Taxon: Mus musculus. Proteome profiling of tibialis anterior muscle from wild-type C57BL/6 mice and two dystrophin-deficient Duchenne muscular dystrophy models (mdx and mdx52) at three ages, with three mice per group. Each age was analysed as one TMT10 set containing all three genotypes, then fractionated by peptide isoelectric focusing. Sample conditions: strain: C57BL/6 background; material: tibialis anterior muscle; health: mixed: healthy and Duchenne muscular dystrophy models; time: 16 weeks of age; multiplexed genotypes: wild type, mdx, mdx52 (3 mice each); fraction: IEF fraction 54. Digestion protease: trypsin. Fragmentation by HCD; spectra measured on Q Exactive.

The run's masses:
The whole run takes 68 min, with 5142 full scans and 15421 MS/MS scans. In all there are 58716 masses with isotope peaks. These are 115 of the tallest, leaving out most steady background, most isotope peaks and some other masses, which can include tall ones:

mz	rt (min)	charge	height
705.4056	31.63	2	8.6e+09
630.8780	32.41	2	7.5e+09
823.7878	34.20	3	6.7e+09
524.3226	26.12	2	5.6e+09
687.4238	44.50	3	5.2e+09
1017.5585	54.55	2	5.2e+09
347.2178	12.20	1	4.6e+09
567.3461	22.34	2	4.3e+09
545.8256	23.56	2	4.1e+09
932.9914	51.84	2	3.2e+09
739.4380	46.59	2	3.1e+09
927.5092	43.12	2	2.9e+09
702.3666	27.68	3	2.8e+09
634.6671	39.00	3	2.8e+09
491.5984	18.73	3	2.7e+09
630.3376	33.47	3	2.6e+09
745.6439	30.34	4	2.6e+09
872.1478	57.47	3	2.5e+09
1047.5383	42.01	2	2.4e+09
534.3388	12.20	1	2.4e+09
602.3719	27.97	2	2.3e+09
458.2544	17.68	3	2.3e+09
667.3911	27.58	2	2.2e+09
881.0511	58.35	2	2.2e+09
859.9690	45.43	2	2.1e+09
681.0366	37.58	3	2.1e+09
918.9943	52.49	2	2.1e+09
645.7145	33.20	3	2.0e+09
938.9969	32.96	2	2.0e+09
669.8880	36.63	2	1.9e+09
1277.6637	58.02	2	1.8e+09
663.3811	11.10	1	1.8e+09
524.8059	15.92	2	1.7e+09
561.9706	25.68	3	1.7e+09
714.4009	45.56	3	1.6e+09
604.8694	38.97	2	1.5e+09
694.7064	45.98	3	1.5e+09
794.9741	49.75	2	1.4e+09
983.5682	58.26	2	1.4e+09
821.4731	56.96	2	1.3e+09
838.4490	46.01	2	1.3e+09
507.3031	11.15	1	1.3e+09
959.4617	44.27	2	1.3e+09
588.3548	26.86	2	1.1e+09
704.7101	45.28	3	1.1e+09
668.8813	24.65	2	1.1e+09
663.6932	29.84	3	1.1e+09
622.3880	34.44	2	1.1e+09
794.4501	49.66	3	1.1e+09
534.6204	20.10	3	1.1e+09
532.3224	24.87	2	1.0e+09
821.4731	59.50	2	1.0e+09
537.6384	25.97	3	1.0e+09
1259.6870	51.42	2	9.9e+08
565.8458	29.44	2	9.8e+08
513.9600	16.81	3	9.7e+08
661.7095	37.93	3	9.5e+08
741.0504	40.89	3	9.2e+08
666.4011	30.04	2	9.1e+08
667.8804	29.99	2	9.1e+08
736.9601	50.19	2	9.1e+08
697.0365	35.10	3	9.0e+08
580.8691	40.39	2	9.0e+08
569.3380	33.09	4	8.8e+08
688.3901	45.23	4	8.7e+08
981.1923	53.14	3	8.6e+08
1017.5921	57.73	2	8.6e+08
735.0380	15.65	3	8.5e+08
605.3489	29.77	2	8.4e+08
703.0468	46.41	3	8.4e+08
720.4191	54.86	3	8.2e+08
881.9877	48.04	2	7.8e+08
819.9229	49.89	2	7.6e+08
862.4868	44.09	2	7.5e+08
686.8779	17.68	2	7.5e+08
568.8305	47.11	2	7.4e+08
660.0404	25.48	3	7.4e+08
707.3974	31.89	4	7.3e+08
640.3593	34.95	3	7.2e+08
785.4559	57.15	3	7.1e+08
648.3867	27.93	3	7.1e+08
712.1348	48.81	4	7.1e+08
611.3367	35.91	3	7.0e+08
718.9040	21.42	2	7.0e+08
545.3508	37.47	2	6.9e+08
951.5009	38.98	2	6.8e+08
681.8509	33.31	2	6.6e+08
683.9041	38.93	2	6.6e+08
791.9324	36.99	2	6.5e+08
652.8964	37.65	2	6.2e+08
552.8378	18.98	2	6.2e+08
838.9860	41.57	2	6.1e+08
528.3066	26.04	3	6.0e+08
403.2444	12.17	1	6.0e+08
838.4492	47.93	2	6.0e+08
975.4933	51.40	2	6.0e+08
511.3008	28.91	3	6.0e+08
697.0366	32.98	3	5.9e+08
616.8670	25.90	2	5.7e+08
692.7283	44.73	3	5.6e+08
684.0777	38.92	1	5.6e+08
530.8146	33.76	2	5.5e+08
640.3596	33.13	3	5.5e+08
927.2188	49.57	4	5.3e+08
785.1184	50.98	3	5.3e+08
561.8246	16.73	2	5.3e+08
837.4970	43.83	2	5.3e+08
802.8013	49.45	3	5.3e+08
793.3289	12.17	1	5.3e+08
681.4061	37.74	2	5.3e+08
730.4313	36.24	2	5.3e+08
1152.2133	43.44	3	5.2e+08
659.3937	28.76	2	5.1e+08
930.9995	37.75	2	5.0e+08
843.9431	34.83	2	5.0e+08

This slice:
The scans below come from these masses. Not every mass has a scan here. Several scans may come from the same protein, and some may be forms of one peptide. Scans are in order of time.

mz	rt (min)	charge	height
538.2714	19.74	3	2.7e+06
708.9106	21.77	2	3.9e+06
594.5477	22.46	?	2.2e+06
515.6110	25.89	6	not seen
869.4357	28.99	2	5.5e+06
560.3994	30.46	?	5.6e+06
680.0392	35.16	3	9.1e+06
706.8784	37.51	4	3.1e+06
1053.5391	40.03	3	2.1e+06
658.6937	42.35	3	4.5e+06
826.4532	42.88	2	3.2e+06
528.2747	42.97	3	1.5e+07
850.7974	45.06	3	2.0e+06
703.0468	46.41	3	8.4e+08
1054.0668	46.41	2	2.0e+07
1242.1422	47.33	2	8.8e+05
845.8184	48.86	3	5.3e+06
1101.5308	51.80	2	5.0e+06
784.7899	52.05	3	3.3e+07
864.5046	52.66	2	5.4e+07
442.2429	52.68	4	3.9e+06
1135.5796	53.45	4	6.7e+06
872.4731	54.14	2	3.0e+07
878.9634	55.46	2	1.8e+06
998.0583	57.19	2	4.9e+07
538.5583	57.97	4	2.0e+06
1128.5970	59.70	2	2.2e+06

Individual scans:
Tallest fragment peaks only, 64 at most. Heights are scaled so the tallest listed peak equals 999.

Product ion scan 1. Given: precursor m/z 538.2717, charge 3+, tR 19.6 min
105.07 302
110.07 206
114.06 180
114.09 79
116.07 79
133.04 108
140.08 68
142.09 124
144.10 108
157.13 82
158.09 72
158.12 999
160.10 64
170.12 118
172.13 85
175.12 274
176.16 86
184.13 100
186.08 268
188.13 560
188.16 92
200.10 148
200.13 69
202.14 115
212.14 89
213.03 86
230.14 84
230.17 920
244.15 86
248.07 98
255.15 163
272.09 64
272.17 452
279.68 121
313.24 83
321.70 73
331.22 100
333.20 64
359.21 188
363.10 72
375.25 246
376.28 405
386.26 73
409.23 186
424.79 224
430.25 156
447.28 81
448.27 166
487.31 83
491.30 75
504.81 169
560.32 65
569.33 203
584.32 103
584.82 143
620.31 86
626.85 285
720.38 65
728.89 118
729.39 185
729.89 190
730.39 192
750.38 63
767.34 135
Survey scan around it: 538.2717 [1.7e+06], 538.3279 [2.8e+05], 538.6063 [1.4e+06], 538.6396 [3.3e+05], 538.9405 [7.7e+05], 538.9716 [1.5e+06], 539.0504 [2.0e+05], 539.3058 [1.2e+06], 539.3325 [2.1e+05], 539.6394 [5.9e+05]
Proposed peptide: (ac)-ASC(cam)DEIK(tmt)EHPR
Estimated probability: 99%
Peak annotations:
* 230.17 = cleaved tag
* 272.17 = y2
* 626.85 = y8 2+
* 175.12 = y1
* 110.07 = Imm-H
* 569.33 = y7 2+
* 409.23 = y3
* 114.06 = b1
* 504.81 = y6 2+
* 448.27 = y5 2+
* 255.15 = y2-NH3
* 133.04 = Imm-C(cam)
* 158.09 = y1-NH3
* 363.10 = int(SC(cam)D)
* 560.32 = y7-H2O 2+
* 750.38 = y10 2+

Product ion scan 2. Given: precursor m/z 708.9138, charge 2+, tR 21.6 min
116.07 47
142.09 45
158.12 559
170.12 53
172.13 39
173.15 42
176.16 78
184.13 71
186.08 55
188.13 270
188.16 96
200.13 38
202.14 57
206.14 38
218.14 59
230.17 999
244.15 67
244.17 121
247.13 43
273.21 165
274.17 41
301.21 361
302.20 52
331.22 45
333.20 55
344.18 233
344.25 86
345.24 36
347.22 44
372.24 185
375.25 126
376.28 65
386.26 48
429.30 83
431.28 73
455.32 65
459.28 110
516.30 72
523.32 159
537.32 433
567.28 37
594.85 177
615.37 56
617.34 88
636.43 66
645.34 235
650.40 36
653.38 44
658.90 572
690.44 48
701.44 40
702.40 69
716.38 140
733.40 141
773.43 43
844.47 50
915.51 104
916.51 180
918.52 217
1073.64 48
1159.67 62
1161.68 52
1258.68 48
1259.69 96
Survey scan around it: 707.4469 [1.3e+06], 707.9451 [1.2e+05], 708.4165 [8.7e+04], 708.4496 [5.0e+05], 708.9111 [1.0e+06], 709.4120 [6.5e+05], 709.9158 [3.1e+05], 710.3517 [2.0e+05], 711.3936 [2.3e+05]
Proposed peptide: (tmt)-AASGEAK(succ)PK(tmt)
Estimated probability: 85%
Peak annotations:
* 230.17 = cleaved tag
* 301.21 = b1
* 645.34 = b5
* 372.24 = b2
* 273.21 = a1
* 716.38 = b6
* 459.28 = b3
* 617.34 = a5
* 344.25 = a2
* 431.28 = a3
* 516.30 = b4
* 455.32 = y2-H2O
* 376.28 = y1
* 701.44 = y3

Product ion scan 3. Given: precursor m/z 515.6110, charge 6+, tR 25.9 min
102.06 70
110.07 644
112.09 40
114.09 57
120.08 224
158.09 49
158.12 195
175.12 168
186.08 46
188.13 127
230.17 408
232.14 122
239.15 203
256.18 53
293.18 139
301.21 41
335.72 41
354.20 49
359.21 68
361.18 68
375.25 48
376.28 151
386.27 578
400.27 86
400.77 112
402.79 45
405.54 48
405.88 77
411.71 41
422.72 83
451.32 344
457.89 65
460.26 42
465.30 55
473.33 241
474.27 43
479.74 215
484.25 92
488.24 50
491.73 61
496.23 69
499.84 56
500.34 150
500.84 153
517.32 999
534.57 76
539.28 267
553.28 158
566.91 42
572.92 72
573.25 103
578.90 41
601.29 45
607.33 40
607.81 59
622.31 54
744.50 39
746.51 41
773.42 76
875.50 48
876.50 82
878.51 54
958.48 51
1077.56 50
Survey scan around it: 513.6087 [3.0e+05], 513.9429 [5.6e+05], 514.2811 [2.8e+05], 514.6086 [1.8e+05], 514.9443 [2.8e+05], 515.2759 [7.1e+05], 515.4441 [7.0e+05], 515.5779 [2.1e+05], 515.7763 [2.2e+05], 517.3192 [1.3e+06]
Proposed peptide: (tmt)-EREAENFHEDDDVDVRPAK(tmt)K(tmt) at M+2
Estimated probability: 99%
Peak annotations:
* 110.07 = Imm-H
* 386.27 = y6 3+
* 230.17 = cleaved tag
* 451.32 = y4 2+
* 120.08 = Imm-F
* 479.74 = b6 2+
* 553.28 = b7 2+
* 376.28 = y1
* 573.25 = b12 3+ iso1
* 422.72 = b5 2+
* 534.57 = b11 3+
* 572.92 = b12 3+
* 102.06 = Imm-E
* 496.23 = b10 3+
* 359.21 = b1
* 457.89 = b9 3+
* 958.48 = b6
* 402.79 = y3 2+
* 578.90 = y6 2+
* 301.21 = y4 3+
* 112.09 = Imm-R-NH3

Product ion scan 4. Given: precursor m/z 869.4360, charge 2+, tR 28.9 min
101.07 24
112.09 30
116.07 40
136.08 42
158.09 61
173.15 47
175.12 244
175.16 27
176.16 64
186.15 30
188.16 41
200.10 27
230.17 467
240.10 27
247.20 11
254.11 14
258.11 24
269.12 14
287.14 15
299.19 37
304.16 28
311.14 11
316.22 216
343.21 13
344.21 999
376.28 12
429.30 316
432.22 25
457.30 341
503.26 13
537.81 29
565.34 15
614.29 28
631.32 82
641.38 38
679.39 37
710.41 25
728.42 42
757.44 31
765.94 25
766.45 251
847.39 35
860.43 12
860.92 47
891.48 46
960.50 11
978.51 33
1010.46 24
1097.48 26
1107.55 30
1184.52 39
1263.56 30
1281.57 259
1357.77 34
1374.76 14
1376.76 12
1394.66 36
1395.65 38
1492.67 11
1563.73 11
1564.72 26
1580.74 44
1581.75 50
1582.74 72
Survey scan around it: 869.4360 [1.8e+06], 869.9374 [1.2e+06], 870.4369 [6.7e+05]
Proposed peptide: (tmt)-NLPSSYSEQAQER
Estimated probability: 99%
Peak annotations:
* 344.21 = b1
* 230.17 = cleaved tag
* 457.30 = b2
* 429.30 = a2
* 1281.57 = y11
* 175.12 = y1
* 316.22 = a1
* 631.32 = y5
* 158.09 = y1-NH3
* 860.92 = precursor-NH3 2+
* 891.48 = b6
* 136.08 = Imm-Y
* 728.42 = b5
* 1184.52 = y10
* 641.38 = b4
* 1395.65 = y12 iso1
* 1394.66 = y12
* 847.39 = y7
* 978.51 = b7
* 1107.55 = b8
* 112.09 = Imm-R-NH3
* 1263.56 = y11-H2O
* 614.29 = y5-NH3
* 304.16 = y2
* 240.10 = int(EQ-H2O)
* 200.10 = int(QA)
* 1097.48 = y9
* 710.41 = b5-H2O
* 432.22 = y3
* 101.07 = Imm-Q
* 258.11 = int(EQ)
* 1010.46 = y8
* 287.14 = y2-NH3
* 503.26 = y4
* 860.43 = precursor-H2O 2+
* 960.50 = b7-H2O

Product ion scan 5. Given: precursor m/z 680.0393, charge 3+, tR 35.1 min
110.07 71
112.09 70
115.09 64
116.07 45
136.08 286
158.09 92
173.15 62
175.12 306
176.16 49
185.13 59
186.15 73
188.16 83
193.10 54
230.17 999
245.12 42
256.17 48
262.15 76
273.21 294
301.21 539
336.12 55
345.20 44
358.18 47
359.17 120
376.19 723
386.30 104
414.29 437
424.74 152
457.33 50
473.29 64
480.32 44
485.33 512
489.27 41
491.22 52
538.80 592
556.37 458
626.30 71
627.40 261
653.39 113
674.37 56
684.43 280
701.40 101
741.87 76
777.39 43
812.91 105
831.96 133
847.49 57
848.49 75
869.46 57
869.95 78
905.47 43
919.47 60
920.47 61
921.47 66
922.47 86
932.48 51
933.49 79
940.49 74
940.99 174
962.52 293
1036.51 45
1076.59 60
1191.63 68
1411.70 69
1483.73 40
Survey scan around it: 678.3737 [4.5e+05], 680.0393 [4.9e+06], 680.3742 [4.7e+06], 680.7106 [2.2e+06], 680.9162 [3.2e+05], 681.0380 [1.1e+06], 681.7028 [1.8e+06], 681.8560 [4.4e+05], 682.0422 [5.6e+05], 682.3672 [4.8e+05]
Proposed peptide: (tmt)-ALAAAGYDVEK(tmt)N(deam)NSR
Estimated probability: 99%
Peak annotations:
* 230.17 = cleaved tag
* 376.19 = y3
* 538.80 = y7 2+
* 301.21 = b1
* 485.33 = b3
* 556.37 = b4
* 414.29 = b2
* 175.12 = y1
* 273.21 = a1
* 962.52 = b8
* 136.08 = Imm-Y
* 684.43 = b6
* 627.40 = b5
* 424.74 = y5 2+
* 831.96 = b12 2+
* 359.17 = y3-NH3
* 812.91 = y13 2+
* 386.30 = a2
* 701.40 = int(DVEK(tmt))
* 158.09 = y1-NH3
* 869.95 = y14 2+ iso1
* 741.87 = y11 2+
* 262.15 = y2
* 848.49 = y5
* 112.09 = Imm-R-NH3
* 1411.70 = y10
* 1191.63 = y8
* 473.29 = int(K(tmt)N(deam))
* 1076.59 = y7
* 185.13 = int(LA)
* 847.49 = b7
* 869.46 = y14 2+
* 674.37 = precursor-NH3 3+
* 336.12 = int(GYD)
* 491.22 = y4
* 457.33 = a3
* 256.17 = int(LAA)
* 358.18 = y3-H2O
* 777.39 = y12 2+
* 245.12 = y2-NH3
* 489.27 = y6 2+

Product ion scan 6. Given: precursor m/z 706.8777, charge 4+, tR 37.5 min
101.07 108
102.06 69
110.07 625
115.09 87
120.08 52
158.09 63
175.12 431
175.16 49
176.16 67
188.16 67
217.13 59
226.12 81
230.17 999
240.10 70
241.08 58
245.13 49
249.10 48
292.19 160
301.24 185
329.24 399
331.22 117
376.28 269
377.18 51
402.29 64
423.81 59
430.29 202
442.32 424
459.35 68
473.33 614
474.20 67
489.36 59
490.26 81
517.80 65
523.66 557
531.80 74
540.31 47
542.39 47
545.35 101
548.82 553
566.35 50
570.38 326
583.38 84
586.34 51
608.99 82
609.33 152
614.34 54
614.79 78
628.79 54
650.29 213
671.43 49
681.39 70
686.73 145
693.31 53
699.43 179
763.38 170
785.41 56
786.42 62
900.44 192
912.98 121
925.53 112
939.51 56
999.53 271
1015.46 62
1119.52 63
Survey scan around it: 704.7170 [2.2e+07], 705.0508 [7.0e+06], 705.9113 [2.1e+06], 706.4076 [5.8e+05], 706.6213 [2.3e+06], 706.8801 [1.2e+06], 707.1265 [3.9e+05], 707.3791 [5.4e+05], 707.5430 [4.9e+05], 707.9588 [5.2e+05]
Proposed peptide: (tmt)-VIQEQGDPQK(tmt)VQDHLC(cam)LSDR at M+1
Estimated probability: 99%
Peak annotations:
* 230.17 = cleaved tag
* 110.07 = Imm-H
* 175.12 = y1
* 442.32 = b2
* 329.24 = b1
* 570.38 = b3
* 999.53 = b7
* 650.29 = y5
* 900.44 = y7
* 301.24 = a1
* 699.43 = b4
* 763.38 = y6
* 609.33 = y13 3+ iso1
* 912.98 = y13 2+
* 925.53 = int(PQK(tmt)VQD)
* 101.07 = Imm-Q
* 583.38 = int(PQK(tmt))
* 608.99 = y13 3+
* 490.26 = y4
* 102.06 = Imm-E
* 158.09 = y1-NH3
* 1015.46 = y8
* 377.18 = y3
* 671.43 = a4
* 542.39 = a3

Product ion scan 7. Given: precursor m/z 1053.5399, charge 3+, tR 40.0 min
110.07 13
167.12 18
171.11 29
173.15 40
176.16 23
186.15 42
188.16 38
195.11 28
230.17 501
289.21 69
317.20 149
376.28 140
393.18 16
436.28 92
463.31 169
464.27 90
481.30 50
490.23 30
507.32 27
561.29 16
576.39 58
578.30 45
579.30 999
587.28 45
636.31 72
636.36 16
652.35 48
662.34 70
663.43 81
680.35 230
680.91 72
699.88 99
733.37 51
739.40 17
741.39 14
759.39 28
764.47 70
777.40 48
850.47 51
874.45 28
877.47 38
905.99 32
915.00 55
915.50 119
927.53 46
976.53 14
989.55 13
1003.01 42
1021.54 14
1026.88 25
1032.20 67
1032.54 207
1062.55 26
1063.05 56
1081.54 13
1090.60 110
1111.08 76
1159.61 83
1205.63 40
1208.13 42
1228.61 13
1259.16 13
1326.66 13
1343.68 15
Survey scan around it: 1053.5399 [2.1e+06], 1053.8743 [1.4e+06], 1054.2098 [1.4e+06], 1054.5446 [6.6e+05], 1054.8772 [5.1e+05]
Proposed peptide: (tmt)-SFDTPPPPM(ox)DEK(tmt)HN(deam)YYTSISK(tmt)
Estimated probability: 80%
Alternatives: (tmt)-SFDTPPP(ox)PMDEK(tmt)HN(deam)YYTSISK(tmt) (prob. 5%); (tmt)-SFDTPPPP(ox)MDEK(tmt)HN(deam)YYTSISK(tmt) (prob. 5%)
Localization is not certain.
Peak annotations (best match):
* 579.30 = b3
* 230.17 = cleaved tag
* 680.35 = b4
* 1032.54 = precursor-CH4SO 3+ iso1
* 463.31 = y2
* 317.20 = b1
* 376.28 = y1
* 915.50 = y11 2+ iso1
* 1090.60 = y7
* 436.28 = a2
* 464.27 = b2
* 663.43 = y4
* 764.47 = y5
* 662.34 = b4-H2O
* 289.21 = a1
* 1032.20 = precursor-CH4SO 3+
* 576.39 = y3
* 915.00 = y11 2+
* 850.47 = y10 2+
* 777.40 = b5
* 652.35 = a4
* 927.53 = y6
* 1205.63 = y8
* 905.99 = y11-H2O 2+
* 874.45 = b6
* 195.11 = int(PP)
* 759.39 = b5-H2O
* 167.12 = int(PP-CO)
* 739.40 = int(DEK(tmt)H)
* 561.29 = b3-H2O
* 110.07 = Imm-H

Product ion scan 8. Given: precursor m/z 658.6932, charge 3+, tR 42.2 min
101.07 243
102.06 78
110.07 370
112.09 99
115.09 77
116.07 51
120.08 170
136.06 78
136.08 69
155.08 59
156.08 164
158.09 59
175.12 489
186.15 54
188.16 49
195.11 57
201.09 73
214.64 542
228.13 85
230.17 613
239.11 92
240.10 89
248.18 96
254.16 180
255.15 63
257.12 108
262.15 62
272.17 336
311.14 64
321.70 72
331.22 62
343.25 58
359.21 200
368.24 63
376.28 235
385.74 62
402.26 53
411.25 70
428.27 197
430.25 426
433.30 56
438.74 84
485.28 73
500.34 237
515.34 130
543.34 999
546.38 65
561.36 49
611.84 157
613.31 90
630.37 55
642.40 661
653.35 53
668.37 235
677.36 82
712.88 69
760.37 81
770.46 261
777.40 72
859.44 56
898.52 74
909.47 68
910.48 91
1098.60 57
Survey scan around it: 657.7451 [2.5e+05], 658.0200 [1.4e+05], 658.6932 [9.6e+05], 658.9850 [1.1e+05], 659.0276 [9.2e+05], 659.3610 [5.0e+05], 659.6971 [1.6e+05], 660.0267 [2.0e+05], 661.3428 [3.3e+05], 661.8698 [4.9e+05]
Proposed peptide: (tmt)-EALVQQAEVFSDRPR
Estimated probability: 99%
Peak annotations:
* 543.34 = b3
* 642.40 = b4
* 230.17 = cleaved tag
* 214.64 = y3 2+
* 175.12 = y1
* 430.25 = b2
* 272.17 = y2
* 770.46 = b5
* 101.07 = Imm-Q
* 359.21 = b1
* 428.27 = y3
* 254.16 = y2-H2O
* 120.08 = Imm-F
* 515.34 = a3
* 257.12 = int(QQ)
* 112.09 = Imm-R-NH3
* 613.31 = y5-NH3
* 228.13 = int(VQ)
* 438.74 = y7 2+
* 760.37 = y6-NH3
* 102.06 = Imm-E
* 898.52 = b6
* 201.09 = int(AE)
* 777.40 = y6
* 411.25 = y3-NH3
* 255.15 = y2-NH3
* 331.22 = a1
* 158.09 = y1-NH3
* 1098.60 = b8
* 859.44 = y7-NH3
* 402.26 = a2

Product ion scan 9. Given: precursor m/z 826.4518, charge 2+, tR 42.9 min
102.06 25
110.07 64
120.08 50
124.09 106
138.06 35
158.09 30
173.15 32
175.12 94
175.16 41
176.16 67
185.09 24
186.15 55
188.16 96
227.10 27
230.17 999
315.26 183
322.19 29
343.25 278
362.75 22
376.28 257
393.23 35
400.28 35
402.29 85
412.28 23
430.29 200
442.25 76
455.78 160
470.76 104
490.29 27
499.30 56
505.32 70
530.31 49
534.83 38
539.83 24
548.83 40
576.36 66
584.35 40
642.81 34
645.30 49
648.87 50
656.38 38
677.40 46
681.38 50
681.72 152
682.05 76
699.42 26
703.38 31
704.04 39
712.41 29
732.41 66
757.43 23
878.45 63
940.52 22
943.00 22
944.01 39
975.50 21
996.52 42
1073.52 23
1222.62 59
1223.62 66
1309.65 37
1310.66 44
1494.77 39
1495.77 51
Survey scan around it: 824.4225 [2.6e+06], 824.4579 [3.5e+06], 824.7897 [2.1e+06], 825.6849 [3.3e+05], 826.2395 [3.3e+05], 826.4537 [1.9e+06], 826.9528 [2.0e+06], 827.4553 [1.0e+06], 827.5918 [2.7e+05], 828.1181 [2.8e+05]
Proposed peptide: (tmt)-LSPETW(diox)TAEK(tmt)
Estimated probability: 90%
Peak annotations:
* 230.17 = cleaved tag
* 343.25 = b1
* 376.28 = y1
* 430.29 = b2
* 315.26 = a1
* 402.29 = a2
* 505.32 = y2
* 1223.62 = y8 iso1
* 576.36 = y3
* 878.45 = y5-NH3
* 1222.62 = y8
* 677.40 = y4
* 1310.66 = y9 iso1
* 996.52 = y6
* 656.38 = b4
* 1309.65 = y9
* 102.06 = Imm-E
* 412.28 = b2-H2O
* 757.43 = b5
* 975.50 = b6

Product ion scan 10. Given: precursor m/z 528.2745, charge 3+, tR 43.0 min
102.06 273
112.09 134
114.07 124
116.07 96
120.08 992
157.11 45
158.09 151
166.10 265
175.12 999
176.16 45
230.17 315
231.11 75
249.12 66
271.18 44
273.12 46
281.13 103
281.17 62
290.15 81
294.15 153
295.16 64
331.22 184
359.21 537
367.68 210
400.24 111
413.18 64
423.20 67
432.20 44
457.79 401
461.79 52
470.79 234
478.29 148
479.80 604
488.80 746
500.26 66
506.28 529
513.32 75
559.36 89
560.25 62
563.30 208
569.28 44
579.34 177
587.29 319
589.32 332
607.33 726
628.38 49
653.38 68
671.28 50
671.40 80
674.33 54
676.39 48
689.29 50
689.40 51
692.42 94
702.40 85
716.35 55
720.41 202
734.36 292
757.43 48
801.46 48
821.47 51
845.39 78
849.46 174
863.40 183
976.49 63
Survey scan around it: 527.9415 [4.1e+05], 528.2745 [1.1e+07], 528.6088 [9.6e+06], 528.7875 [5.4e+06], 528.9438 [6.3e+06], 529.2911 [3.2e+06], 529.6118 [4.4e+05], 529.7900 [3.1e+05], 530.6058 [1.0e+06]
Proposed peptide: (tmt)-EFTLQANM(ox)K(succ)R
Estimated probability: 80%
Peak annotations:
* 175.12 = y1
* 120.08 = Imm-F
* 607.33 = b3
* 359.21 = b1
* 506.28 = b2
* 589.32 = b3-H2O
* 230.17 = cleaved tag
* 102.06 = Imm-E
* 720.41 = b4
* 331.22 = a1
* 863.40 = y6
* 579.34 = a3
* 158.09 = y1-NH3
* 478.29 = a2
* 112.09 = Imm-R-NH3
* 692.42 = a4
* 702.40 = b4-H2O
* 231.11 = int(FT-H2O)
* 249.12 = int(FT)
* 976.49 = y7
* 157.11 = y1-H2O
* 432.20 = y6 2+

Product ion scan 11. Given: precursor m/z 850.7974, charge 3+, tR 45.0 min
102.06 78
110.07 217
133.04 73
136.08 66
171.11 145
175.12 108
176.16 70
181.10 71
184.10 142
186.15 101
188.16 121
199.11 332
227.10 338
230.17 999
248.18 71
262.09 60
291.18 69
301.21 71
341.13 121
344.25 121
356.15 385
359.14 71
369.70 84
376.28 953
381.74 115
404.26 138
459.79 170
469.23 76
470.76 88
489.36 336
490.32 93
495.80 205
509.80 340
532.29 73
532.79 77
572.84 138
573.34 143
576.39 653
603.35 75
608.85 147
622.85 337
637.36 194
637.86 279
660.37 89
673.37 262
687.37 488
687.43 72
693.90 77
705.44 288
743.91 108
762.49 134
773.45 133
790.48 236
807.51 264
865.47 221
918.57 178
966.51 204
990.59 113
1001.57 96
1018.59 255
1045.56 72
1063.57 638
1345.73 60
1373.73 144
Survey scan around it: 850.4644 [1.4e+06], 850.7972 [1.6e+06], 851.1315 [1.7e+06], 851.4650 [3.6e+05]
Proposed peptide: (tmt)-RYAGLK(succ)PEELPTC(cam)ESLK(tmt) at M+1
Estimated probability: 90%
Peak annotations:
* 230.17 = cleaved tag
* 376.28 = y1
* 576.39 = y3
* 1063.57 = y7
* 687.37 = b9 2+
* 356.15 = int(PEE)
* 509.80 = b6 2+
* 227.10 = int(PE)
* 622.85 = b8 2+
* 489.36 = y2
* 199.11 = int(PT)
* 705.44 = y4
* 1018.59 = b6
* 790.48 = b5
* 865.47 = y5
* 966.51 = y6
* 171.11 = int(GL)
* 1373.73 = b9
* 762.49 = a5
* 773.45 = b5-NH3
* 341.13 = int(PTC(cam)-H2O)
* 990.59 = a6
* 743.91 = b10 2+
* 1001.57 = b6-NH3
* 660.37 = b4-NH3
* 102.06 = Imm-E
* 532.79 = y7 2+ iso1
* 469.23 = int(PEEL)
* 603.35 = b3-NH3
* 133.04 = Imm-C(cam)
* 532.29 = y7 2+
* 687.43 = y4-H2O
* 1045.56 = y7-H2O
* 359.14 = int(PTC(cam))
* 181.10 = int(PT-H2O)
* 136.08 = Imm-Y
* 262.09 = int(TC(cam))
* 1345.73 = a9

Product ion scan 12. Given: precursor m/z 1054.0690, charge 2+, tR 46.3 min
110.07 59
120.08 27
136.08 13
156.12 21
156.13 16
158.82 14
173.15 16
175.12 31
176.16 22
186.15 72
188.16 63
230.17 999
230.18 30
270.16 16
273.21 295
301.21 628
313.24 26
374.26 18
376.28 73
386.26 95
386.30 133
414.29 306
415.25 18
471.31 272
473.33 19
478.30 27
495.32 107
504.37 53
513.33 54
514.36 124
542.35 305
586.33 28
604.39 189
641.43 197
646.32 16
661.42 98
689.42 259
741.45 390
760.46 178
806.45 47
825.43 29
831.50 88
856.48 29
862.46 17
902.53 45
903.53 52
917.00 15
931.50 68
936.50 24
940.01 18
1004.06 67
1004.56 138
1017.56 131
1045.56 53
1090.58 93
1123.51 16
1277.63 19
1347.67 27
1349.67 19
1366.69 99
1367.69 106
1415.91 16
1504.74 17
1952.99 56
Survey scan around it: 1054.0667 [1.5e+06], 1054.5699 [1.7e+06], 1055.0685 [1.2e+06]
Proposed peptide: (tmt)-AIGAFAAADSFDHK(succ)K(tmt)
Estimated probability: 90%
Peak annotations:
* 230.17 = cleaved tag
* 301.21 = b1
* 741.45 = y3
* 414.29 = b2
* 542.35 = b4
* 273.21 = a1
* 471.31 = b3
* 689.42 = b5
* 604.39 = y2
* 760.46 = b6
* 386.30 = a2
* 1017.56 = b9
* 514.36 = a4
* 1367.69 = b12 iso1
* 1366.69 = b12
* 661.42 = a5
* 1090.58 = y6
* 831.50 = b7
* 376.28 = y1
* 110.07 = Imm-H
* 1045.56 = precursor-NH3 2+
* 902.53 = b8
* 856.48 = y4
* 120.08 = Imm-F
* 1347.67 = y9

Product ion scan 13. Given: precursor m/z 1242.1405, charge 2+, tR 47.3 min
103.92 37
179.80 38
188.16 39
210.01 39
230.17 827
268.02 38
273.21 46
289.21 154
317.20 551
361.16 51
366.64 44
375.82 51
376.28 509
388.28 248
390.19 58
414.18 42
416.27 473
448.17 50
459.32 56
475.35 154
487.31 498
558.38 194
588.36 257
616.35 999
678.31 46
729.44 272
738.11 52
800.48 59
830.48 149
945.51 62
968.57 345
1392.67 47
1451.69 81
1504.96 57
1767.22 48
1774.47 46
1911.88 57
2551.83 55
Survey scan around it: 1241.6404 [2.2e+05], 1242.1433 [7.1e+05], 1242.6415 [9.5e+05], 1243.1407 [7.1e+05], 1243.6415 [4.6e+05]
Proposed peptide: (tmt)-SVAEITNAC(cam)FEPANQM(ox)VK(tmt)
Estimated probability: 90%
Alternatives: (tmt)-SVAEITNAC(cam)FEP(ox)ANQMVK(tmt) (prob. 10%)
Localization is not certain.
Peak annotations (best match):
* 616.35 = b4
* 230.17 = cleaved tag
* 317.20 = b1
* 376.28 = y1
* 487.31 = b3
* 416.27 = b2
* 968.57 = y7-CH4SO
* 729.44 = b5
* 588.36 = a4
* 388.28 = a2
* 558.38 = y3-CH4SO
* 475.35 = y2
* 289.21 = a1
* 830.48 = b6
* 459.32 = a3

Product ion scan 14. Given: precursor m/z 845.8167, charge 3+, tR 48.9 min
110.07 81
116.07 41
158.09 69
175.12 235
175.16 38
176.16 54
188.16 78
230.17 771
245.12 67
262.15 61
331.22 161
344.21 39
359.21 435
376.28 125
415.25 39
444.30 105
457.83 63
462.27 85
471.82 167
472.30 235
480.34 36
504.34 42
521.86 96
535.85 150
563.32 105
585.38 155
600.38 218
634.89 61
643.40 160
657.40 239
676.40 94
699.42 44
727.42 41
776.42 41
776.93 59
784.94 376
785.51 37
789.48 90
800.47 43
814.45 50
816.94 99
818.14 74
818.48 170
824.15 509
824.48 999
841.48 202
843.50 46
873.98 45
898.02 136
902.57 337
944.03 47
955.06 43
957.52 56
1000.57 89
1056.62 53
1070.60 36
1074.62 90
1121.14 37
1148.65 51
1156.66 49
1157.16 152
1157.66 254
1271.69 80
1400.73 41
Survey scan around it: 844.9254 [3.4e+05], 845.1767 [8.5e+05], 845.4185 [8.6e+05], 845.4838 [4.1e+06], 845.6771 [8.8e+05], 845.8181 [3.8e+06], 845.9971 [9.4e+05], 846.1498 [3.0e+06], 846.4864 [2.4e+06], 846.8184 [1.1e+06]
Proposed peptide: (tmt)-EILK(tmt)QENM(ox)GDLLLTTVSR at M+1
Estimated probability: 99%
Peak annotations:
* 824.48 = precursor-CH4SO 3+ iso1
* 230.17 = cleaved tag
* 824.15 = precursor-CH4SO 3+
* 359.21 = b1
* 902.57 = y8
* 1157.66 = y11-CH4SO
* 657.40 = b7 2+
* 472.30 = b2
* 175.12 = y1
* 600.38 = b6 2+
* 471.82 = b4 2+
* 331.22 = a1
* 585.38 = b3
* 535.85 = b5 2+
* 444.30 = a2
* 563.32 = y5
* 816.94 = b10 2+
* 676.40 = y6
* 789.48 = y7
* 1074.62 = y10
* 1000.57 = y9-NH3
* 462.27 = y4
* 1271.69 = y12-CH4SO
* 158.09 = y1-NH3
* 245.12 = y2-NH3
* 262.15 = y2
* 1400.73 = y13-CH4SO

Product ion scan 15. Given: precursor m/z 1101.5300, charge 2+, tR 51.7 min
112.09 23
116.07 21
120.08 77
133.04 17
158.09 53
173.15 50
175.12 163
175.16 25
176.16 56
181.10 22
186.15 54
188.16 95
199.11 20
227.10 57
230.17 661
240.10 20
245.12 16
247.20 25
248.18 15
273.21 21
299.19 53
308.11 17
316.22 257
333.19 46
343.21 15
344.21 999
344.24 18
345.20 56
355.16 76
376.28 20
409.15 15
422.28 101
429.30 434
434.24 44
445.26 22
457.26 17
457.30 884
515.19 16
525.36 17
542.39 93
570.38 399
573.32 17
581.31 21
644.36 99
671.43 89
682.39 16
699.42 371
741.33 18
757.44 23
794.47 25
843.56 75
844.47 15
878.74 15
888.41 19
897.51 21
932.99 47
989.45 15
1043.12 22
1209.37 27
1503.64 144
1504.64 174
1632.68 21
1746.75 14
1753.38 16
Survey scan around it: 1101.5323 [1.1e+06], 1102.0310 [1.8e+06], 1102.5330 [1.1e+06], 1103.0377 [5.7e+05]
Proposed peptide: (tmt)-NLIEPEQC(cam)TFC(cam)FTASR
Estimated probability: 99%
Peak annotations:
* 344.21 = b1
* 457.30 = b2
* 230.17 = cleaved tag
* 429.30 = a2
* 570.38 = b3
* 699.42 = b4
* 316.22 = a1
* 1504.64 = y12 iso1
* 175.12 = y1
* 1503.64 = y12
* 542.39 = a3
* 671.43 = a4
* 120.08 = Imm-F
* 355.16 = int(PEQ)
* 227.10 = int(EP)
* 158.09 = y1-NH3
* 333.19 = y3
* 434.24 = y4
* 112.09 = Imm-R-NH3
* 1632.68 = y13
* 581.31 = y5
* 199.11 = int(EP-CO)
* 888.41 = y7
* 741.33 = y6
* 308.11 = int(FC(cam))
* 133.04 = Imm-C(cam)
* 515.19 = int(PEQC(cam))
* 245.12 = y2-NH3
* 682.39 = b4-NH3
* 989.45 = y8
* 409.15 = int(C(cam)TF)

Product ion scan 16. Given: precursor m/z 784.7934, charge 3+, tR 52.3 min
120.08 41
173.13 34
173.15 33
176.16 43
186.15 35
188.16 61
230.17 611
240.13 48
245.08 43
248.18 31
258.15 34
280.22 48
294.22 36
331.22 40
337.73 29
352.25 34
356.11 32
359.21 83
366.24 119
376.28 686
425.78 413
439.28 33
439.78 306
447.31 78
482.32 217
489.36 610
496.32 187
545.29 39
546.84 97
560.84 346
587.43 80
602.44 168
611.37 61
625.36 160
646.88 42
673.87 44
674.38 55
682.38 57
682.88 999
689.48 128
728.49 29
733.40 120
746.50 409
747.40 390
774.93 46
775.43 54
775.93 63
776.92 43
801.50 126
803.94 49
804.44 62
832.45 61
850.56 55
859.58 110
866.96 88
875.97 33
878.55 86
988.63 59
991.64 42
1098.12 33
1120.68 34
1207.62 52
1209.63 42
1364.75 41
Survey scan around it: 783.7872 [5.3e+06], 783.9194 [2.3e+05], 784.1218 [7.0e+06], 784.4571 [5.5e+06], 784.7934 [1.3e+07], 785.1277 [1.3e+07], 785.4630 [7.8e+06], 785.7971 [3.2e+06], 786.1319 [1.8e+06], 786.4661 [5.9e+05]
Proposed peptide: (tmt)-K(tmt)SGFIEEDELGSILK(tmt)
Estimated probability: 99%
Peak annotations:
* 682.88 = b8 2+
* 376.28 = y1
* 230.17 = cleaved tag
* 489.36 = y2
* 746.50 = y5
* 747.40 = b9 2+
* 560.84 = b6 2+
* 439.78 = b4 2+
* 496.32 = b5 2+
* 602.44 = y3
* 625.36 = b7 2+
* 689.48 = y4
* 366.24 = b3 2+
* 859.58 = y6
* 866.96 = b12-H2O 2+
* 878.55 = b4
* 587.43 = b1
* 804.44 = b10 2+ iso1
* 832.45 = b11 2+
* 988.63 = y7
* 674.38 = b8-H2O 2+ iso1
* 850.56 = a4
* 803.94 = b10 2+
* 240.13 = int(LGS-H2O)
* 673.87 = b8-H2O 2+
* 245.08 = int(ED)
* 991.64 = b5
* 120.08 = Imm-F
* 1364.75 = b8
* 294.22 = b1 2+
* 1120.68 = b6
* 258.15 = int(LGS)
* 875.97 = b12 2+
* 337.73 = b2 2+
* 728.49 = y5-H2O

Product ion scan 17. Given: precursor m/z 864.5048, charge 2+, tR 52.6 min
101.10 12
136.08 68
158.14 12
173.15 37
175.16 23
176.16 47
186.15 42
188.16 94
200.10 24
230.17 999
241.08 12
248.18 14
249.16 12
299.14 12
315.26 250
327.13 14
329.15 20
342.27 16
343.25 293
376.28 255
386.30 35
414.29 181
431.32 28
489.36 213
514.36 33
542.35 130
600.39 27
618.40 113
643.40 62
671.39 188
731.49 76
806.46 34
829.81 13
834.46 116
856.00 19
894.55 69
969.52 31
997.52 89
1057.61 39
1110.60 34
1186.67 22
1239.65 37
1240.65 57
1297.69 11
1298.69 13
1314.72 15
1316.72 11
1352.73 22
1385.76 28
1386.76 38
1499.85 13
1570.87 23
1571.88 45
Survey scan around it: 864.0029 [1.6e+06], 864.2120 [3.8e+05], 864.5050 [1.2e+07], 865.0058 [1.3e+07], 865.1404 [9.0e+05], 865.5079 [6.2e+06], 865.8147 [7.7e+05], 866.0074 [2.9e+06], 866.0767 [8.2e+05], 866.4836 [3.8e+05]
Proposed peptide: (tmt)-IAQEYYLELK(tmt)
Estimated probability: 99%
Peak annotations:
* 230.17 = cleaved tag
* 343.25 = b1
* 376.28 = y1
* 315.26 = a1
* 489.36 = y2
* 671.39 = b4
* 414.29 = b2
* 542.35 = b3
* 834.46 = b5
* 618.40 = y3
* 997.52 = b6
* 731.49 = y4
* 894.55 = y5
* 136.08 = Imm-Y
* 643.40 = a4
* 1057.61 = y6
* 1386.76 = y9 iso1
* 1239.65 = b8
* 386.30 = a2
* 1110.60 = b7
* 806.46 = a5
* 514.36 = a3
* 969.52 = a6
* 1385.76 = y9
* 600.39 = y3-H2O
* 200.10 = int(AQ)
* 1352.73 = b9
* 1186.67 = y7
* 329.15 = int(AQE)
* 1314.72 = y8
* 327.13 = int(YY)
* 1298.69 = y8-NH3 iso1
* 299.14 = int(YY-CO)
* 1297.69 = y8-NH3

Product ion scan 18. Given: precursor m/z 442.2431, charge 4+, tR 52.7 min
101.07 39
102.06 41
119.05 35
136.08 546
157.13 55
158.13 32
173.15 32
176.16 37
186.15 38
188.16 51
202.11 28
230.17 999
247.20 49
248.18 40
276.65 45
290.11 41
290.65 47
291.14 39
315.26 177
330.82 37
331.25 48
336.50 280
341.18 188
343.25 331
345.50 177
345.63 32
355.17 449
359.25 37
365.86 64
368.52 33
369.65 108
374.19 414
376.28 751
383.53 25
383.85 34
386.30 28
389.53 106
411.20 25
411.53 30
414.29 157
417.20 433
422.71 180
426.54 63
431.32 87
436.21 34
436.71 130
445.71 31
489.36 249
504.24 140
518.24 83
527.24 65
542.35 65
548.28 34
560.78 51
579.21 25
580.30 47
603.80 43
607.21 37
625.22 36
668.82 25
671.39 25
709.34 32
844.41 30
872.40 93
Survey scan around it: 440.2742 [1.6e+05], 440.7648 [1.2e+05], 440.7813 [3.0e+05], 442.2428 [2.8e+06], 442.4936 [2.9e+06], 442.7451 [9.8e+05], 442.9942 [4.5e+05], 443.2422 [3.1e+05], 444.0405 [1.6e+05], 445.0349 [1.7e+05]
Compared with scan 17, this peptide measures about 37.95 Da heavier. Shared peaks include that scan's b1, b2, b3, y1 and y2. Shifted by that mass: scan 17's b4 to 709.34, b5 to 872.40.
Proposed peptide: (tmt)-IAQEYYLELK(tmt) with a calcium ion in place of two protons (+37.947 Da); the site is not settled
Estimated probability: 90%
Peak annotations:
* 230.17 = cleaved tag
* 376.28 = y1
* 136.08 = Imm-Y
* 343.25 = b1
* 489.36 = y2
* 315.26 = a1
* 414.29 = b2
* 872.40 = b5
* 542.35 = b3
* 603.80 = y7-H2O 2+
* 102.06 = Imm-E
* 101.07 = Imm-Q
* 359.25 = y1-NH3
* 607.21 = int(E(ca)YYL)
* 709.34 = b4
* 844.41 = a5
* 386.30 = a2

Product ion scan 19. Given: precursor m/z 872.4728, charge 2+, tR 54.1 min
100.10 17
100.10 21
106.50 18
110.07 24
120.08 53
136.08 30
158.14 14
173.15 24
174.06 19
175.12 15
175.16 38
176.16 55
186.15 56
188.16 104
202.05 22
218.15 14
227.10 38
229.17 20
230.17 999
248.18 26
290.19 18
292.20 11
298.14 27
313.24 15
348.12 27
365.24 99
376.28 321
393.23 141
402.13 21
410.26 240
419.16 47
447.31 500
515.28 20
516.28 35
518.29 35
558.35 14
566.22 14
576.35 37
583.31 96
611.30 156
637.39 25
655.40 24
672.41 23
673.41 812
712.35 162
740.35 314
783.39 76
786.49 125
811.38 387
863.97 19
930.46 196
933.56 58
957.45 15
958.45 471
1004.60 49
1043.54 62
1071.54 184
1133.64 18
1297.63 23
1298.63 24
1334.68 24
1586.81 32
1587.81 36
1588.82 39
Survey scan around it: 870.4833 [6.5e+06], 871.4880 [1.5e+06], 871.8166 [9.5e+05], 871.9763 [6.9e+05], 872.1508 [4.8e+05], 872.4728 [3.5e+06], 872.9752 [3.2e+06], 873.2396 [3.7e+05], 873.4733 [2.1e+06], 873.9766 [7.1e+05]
Proposed peptide: (tmt)-YW(diox)EAFLPEAK(tmt)
Estimated probability: 90%
Peak annotations:
* 230.17 = cleaved tag
* 673.41 = y4
* 447.31 = y2
* 958.45 = b5
* 811.38 = b4
* 376.28 = y1
* 740.35 = b3
* 930.46 = a5
* 1071.54 = b6
* 712.35 = a3
* 611.30 = b2
* 393.23 = b1
* 786.49 = y5
* 365.24 = a1
* 583.31 = a2
* 783.39 = a4
* 1043.54 = a6
* 933.56 = y6
* 120.08 = Imm-F
* 1004.60 = y7
* 419.16 = int(W(diox)EA)
* 227.10 = int(PE)
* 576.35 = y3
* 136.08 = Imm-Y
* 348.12 = int(W(diox)E)
* 298.14 = int(PEA)
* 1298.63 = b8 iso1
* 655.40 = y4-H2O
* 1334.68 = y9-NH3
* 1297.63 = b8
* 863.97 = precursor-NH3 2+
* 1133.64 = y8
* 558.35 = y3-H2O
* 566.22 = int(W(diox)EAF)

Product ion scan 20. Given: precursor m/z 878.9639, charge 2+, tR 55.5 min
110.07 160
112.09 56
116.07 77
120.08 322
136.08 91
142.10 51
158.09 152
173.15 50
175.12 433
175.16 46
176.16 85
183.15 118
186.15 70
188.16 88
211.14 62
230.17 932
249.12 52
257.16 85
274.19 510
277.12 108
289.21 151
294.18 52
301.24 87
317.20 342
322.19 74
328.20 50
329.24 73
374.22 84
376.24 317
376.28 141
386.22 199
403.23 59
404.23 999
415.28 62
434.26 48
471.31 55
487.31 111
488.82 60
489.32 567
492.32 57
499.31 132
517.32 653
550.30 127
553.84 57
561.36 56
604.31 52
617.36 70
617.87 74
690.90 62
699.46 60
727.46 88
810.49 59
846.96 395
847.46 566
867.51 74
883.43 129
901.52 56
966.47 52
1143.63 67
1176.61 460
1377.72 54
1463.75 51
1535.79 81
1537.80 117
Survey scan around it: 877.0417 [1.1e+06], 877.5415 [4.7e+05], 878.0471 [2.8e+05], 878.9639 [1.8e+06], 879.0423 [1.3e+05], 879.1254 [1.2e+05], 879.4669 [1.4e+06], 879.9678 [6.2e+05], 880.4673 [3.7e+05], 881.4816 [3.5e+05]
Proposed peptide: (tmt)-SSIPLM(ox)GFEFEVR
Estimated probability: 99%
Peak annotations:
* 404.23 = b2
* 230.17 = cleaved tag
* 517.32 = b3
* 489.32 = a3
* 847.46 = precursor-CH4SO 2+ iso1
* 274.19 = y2
* 1176.61 = y10-CH4SO
* 175.12 = y1
* 846.96 = precursor-CH4SO 2+
* 317.20 = b1
* 120.08 = Imm-F
* 376.24 = a2
* 386.22 = b2-H2O
* 158.09 = y1-NH3
* 289.21 = a1
* 499.31 = b3-H2O
* 883.43 = y7
* 550.30 = y4
* 183.15 = int(IP-CO)
* 277.12 = int(FE)
* 727.46 = b5
* 257.16 = y2-NH3
* 867.51 = b7-CH4SO
* 1143.63 = b9-CH4SO
* 211.14 = int(IP)
* 699.46 = a5
* 810.49 = b6-CH4SO
* 403.23 = y3
* 112.09 = Imm-R-NH3
* 249.12 = int(FE-CO)
* 966.47 = y8-CH4SO

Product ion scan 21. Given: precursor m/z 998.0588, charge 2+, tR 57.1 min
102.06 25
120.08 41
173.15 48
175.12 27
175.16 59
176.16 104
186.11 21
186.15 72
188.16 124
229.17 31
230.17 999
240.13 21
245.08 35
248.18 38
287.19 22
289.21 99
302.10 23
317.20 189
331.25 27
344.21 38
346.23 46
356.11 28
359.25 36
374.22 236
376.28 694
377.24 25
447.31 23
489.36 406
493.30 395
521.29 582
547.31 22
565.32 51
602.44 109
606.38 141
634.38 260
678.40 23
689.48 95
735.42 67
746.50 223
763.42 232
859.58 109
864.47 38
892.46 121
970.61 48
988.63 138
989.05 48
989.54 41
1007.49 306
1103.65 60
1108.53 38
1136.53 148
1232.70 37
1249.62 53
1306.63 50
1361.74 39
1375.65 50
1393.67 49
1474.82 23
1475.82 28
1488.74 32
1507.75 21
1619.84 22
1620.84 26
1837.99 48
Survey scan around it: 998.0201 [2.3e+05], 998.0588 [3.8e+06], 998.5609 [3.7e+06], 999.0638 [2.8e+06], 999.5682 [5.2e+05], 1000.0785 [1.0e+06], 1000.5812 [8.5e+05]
Compared with scan 16, the neutral mass is about 357.26 Da lighter. The peaks in common include that scan's y1, y2, y3, y4, y5, y6 and y7. Shifted by that mass: scan 16's b4 to 521.29 (b3 here), b5 to 634.38 (b4 here), b6 to 763.42 (b5 here), b8 to 1007.49 (b7 here).
Proposed peptide: (tmt)-SGFIEEDELGSILK(tmt)
Estimated probability: 99%
Peak annotations:
* 230.17 = cleaved tag
* 376.28 = y1
* 521.29 = b3
* 489.36 = y2
* 493.30 = a3
* 1007.49 = b7
* 634.38 = b4
* 374.22 = b2
* 763.42 = b5
* 746.50 = y5
* 317.20 = b1
* 1136.53 = b8
* 606.38 = a4
* 988.63 = y7
* 892.46 = b6
* 602.44 = y3
* 859.58 = y6
* 289.21 = a1
* 689.48 = y4
* 735.42 = a5
* 1103.65 = y8
* 1249.62 = b9
* 1306.63 = b10
* 1375.65 = b11-H2O
* 1393.67 = b11
* 970.61 = y7-H2O
* 989.05 = precursor-H2O 2+
* 346.23 = a2
* 120.08 = Imm-F
* 989.54 = precursor-NH3 2+
* 1361.74 = y10
* 864.47 = a6
* 1108.53 = a8
* 1232.70 = y9
* 359.25 = y1-NH3
* 245.08 = int(ED)
* 1488.74 = b12-H2O
* 1475.82 = y11 iso1
* 1620.84 = b13 iso1
* 102.06 = Imm-E
* 1474.82 = y11
* 1619.84 = b13

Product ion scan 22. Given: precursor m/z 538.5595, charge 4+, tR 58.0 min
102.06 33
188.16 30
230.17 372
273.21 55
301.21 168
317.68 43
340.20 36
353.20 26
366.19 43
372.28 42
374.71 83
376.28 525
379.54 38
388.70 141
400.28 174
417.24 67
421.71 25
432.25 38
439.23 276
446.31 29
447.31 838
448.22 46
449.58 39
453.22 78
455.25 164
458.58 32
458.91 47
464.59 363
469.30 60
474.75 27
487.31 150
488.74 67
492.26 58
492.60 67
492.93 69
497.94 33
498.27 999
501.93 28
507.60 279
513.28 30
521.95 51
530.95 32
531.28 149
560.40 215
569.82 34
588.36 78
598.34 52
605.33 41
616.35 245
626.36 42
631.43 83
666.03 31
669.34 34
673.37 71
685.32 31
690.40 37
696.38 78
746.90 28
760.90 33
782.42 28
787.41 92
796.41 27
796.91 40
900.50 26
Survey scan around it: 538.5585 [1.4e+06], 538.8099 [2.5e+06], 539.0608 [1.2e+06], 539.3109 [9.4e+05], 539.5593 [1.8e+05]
Proposed peptide: (tmt)-AVSEGNLLLLNEALAK(tmt), carrying a calcium ion in place of two protons (+37.947 Da) at an undetermined site
Estimated probability: 90%
Peak annotations:
* 447.31 = y2
* 376.28 = y1
* 230.17 = cleaved tag
* 616.35 = b4
* 560.40 = y3
* 400.28 = b2
* 301.21 = b1
* 487.31 = b3
* 787.41 = b6
* 631.43 = y4
* 588.36 = a4
* 673.37 = b5
* 469.30 = b3-H2O
* 273.21 = a1
* 598.34 = b4-H2O
* 448.22 = y6-NH3 2+
* 626.36 = y9 2+
* 372.28 = a2
* 569.82 = y8 2+
* 102.06 = Imm-E
* 513.28 = y7 2+
* 900.50 = b7

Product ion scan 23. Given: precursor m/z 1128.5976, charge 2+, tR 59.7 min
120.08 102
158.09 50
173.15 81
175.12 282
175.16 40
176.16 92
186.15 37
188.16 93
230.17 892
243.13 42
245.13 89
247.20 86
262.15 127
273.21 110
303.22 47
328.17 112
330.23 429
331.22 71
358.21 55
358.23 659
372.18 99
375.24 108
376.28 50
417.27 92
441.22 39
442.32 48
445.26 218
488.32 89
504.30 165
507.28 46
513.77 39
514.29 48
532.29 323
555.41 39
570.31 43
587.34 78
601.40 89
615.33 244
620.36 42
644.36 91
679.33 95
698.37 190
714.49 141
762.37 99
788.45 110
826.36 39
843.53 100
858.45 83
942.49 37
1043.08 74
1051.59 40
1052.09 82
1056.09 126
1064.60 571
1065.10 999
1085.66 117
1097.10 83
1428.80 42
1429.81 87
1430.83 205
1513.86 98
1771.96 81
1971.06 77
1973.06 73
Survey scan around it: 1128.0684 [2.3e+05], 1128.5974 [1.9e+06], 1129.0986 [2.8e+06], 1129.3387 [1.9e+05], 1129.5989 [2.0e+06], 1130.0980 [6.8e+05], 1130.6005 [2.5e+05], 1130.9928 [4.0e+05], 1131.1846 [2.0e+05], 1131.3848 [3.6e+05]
Proposed peptide: (tmt)-QSSM(ox)M(ox)PFTLEELILLSR
Estimated probability: 99%
Peak annotations:
* 230.17 = cleaved tag
* 358.23 = b1
* 330.23 = a1
* 532.29 = b3
* 175.12 = y1
* 615.33 = b4-CH4SO
* 445.26 = b2
* 1430.83 = y12
* 504.30 = a3
* 714.49 = y6
* 262.15 = y2
* 1085.66 = y9
* 375.24 = y3
* 120.08 = Imm-F
* 843.53 = y7
* 372.18 = int(LEE)
* 762.37 = b5-CH4SO
* 1513.86 = y13-CH4SO
* 679.33 = b4
* 417.27 = a2
* 601.40 = y5
* 245.13 = y2-NH3
* 488.32 = y4
* 358.21 = y3-NH3
* 158.09 = y1-NH3
* 514.29 = b3-H2O
* 826.36 = b5

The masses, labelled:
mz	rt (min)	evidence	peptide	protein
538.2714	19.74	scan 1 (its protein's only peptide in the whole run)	(ac)-ASC(cam)DEIK(tmt)EHPR	Septin10 (rests on one peptide)
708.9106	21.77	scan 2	(tmt)-AASGEAK(succ)PK(tmt)	H1-4 (or a close relative)
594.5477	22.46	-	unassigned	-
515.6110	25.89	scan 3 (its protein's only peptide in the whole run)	(tmt)-EREAENFHEDDDVDVRPAK(tmt)K(tmt) at M+2	Nexn (rests on one peptide)
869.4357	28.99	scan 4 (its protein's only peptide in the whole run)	(tmt)-NLPSSYSEQAQER	RIKEN cDNA 9330159F19 gene (D3Z623) (rests on one peptide)
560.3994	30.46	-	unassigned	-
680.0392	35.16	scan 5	(tmt)-ALAAAGYDVEK(tmt)N(deam)NSR	H1-4 (or a close relative)
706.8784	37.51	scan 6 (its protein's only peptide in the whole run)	(tmt)-VIQEQGDPQK(tmt)VQDHLC(cam)LSDR at M+1	Pcnt (rests on one peptide)
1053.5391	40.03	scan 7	(tmt)-SFDTPPPPM(ox)DEK(tmt)HN(deam)YYTSISK(tmt) (site uncertain)	Pgam2
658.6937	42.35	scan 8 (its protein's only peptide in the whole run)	(tmt)-EALVQQAEVFSDRPR	Cyp2u1 (rests on one peptide)
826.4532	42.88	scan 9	(tmt)-LSPETW(diox)TAEK(tmt)	Ndufaf4
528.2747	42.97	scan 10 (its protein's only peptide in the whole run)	(tmt)-EFTLQANM(ox)K(succ)R (uncertain)	Znf710, if the peptide is right (rests on one peptide)
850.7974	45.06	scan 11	(tmt)-RYAGLK(succ)PEELPTC(cam)ESLK(tmt) at M+1	Pgam2
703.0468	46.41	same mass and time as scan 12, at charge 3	(tmt)-AIGAFAAADSFDHK(succ)K(tmt)	Pvalb
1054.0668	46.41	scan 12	(tmt)-AIGAFAAADSFDHK(succ)K(tmt)	Pvalb
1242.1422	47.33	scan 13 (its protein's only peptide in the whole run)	(tmt)-SVAEITNAC(cam)FEPANQM(ox)VK(tmt) (site uncertain)	Tuba4a (or a close relative) (rests on one peptide)
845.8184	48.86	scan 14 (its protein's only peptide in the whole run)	(tmt)-EILK(tmt)QENM(ox)GDLLLTTVSR at M+1	Pcnt (rests on one peptide)
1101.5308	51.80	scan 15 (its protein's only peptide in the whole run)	(tmt)-NLIEPEQC(cam)TFC(cam)FTASR	Usp19 (rests on one peptide)
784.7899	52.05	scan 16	(tmt)-K(tmt)SGFIEEDELGSILK(tmt)	Pvalb
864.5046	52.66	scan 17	(tmt)-IAQEYYLELK(tmt)	Ndufaf4
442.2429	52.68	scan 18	(tmt)-IAQEYYLELK(tmt) plus a calcium ion in place of two protons (+37.947 Da), site not determined	Ndufaf4
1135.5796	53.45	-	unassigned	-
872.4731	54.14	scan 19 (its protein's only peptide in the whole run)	(tmt)-YW(diox)EAFLPEAK(tmt)	Snx1 (or a close relative) (rests on one peptide)
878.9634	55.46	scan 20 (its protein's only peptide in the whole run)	(tmt)-SSIPLM(ox)GFEFEVR	Wdfy2 (rests on one peptide)
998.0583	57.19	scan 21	(tmt)-SGFIEEDELGSILK(tmt)	Pvalb
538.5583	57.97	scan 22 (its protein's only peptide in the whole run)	(tmt)-AVSEGNLLLLNEALAK(tmt) and a calcium ion in place of two protons (+37.947 Da), position not fixed by the fragments	Pcid2 (rests on one peptide)
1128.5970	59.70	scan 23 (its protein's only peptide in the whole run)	(tmt)-QSSM(ox)M(ox)PFTLEELILLSR	Ube3c (rests on one peptide)

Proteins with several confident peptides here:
- Scans 2 and 5: 2 peptides of Histone H1.4 (H1-4, P43274). These scans cover residues 65-79 and 111-119 of its 219 residues. Each could also come from a close relative.
- Scans 6 and 14: 2 peptides of Pericentrin (Pcnt, P48725). These scans cover residues 1376-1393 and 2136-2155 of its 2898 residues.
- Scans 7 and 11: 2 peptides of Phosphoglycerate mutase 2 (Pgam2, O70250). These scans cover residues 118-138 and 141-157 of its 253 residues.
- Scans 9, 17 and 18: 2 peptides of NADH dehydrogenase [ubiquinone] 1 alpha subcomplex assembly factor 4 (Ndufaf4, Q9D1H6). These scans cover residues 126-145 of its 173 residues.
- Scans 12, 16 and 21: 3 peptides of Parvalbumin alpha (Pvalb, P32848). These scans cover residues 15-29 and 55-69 of its 110 residues.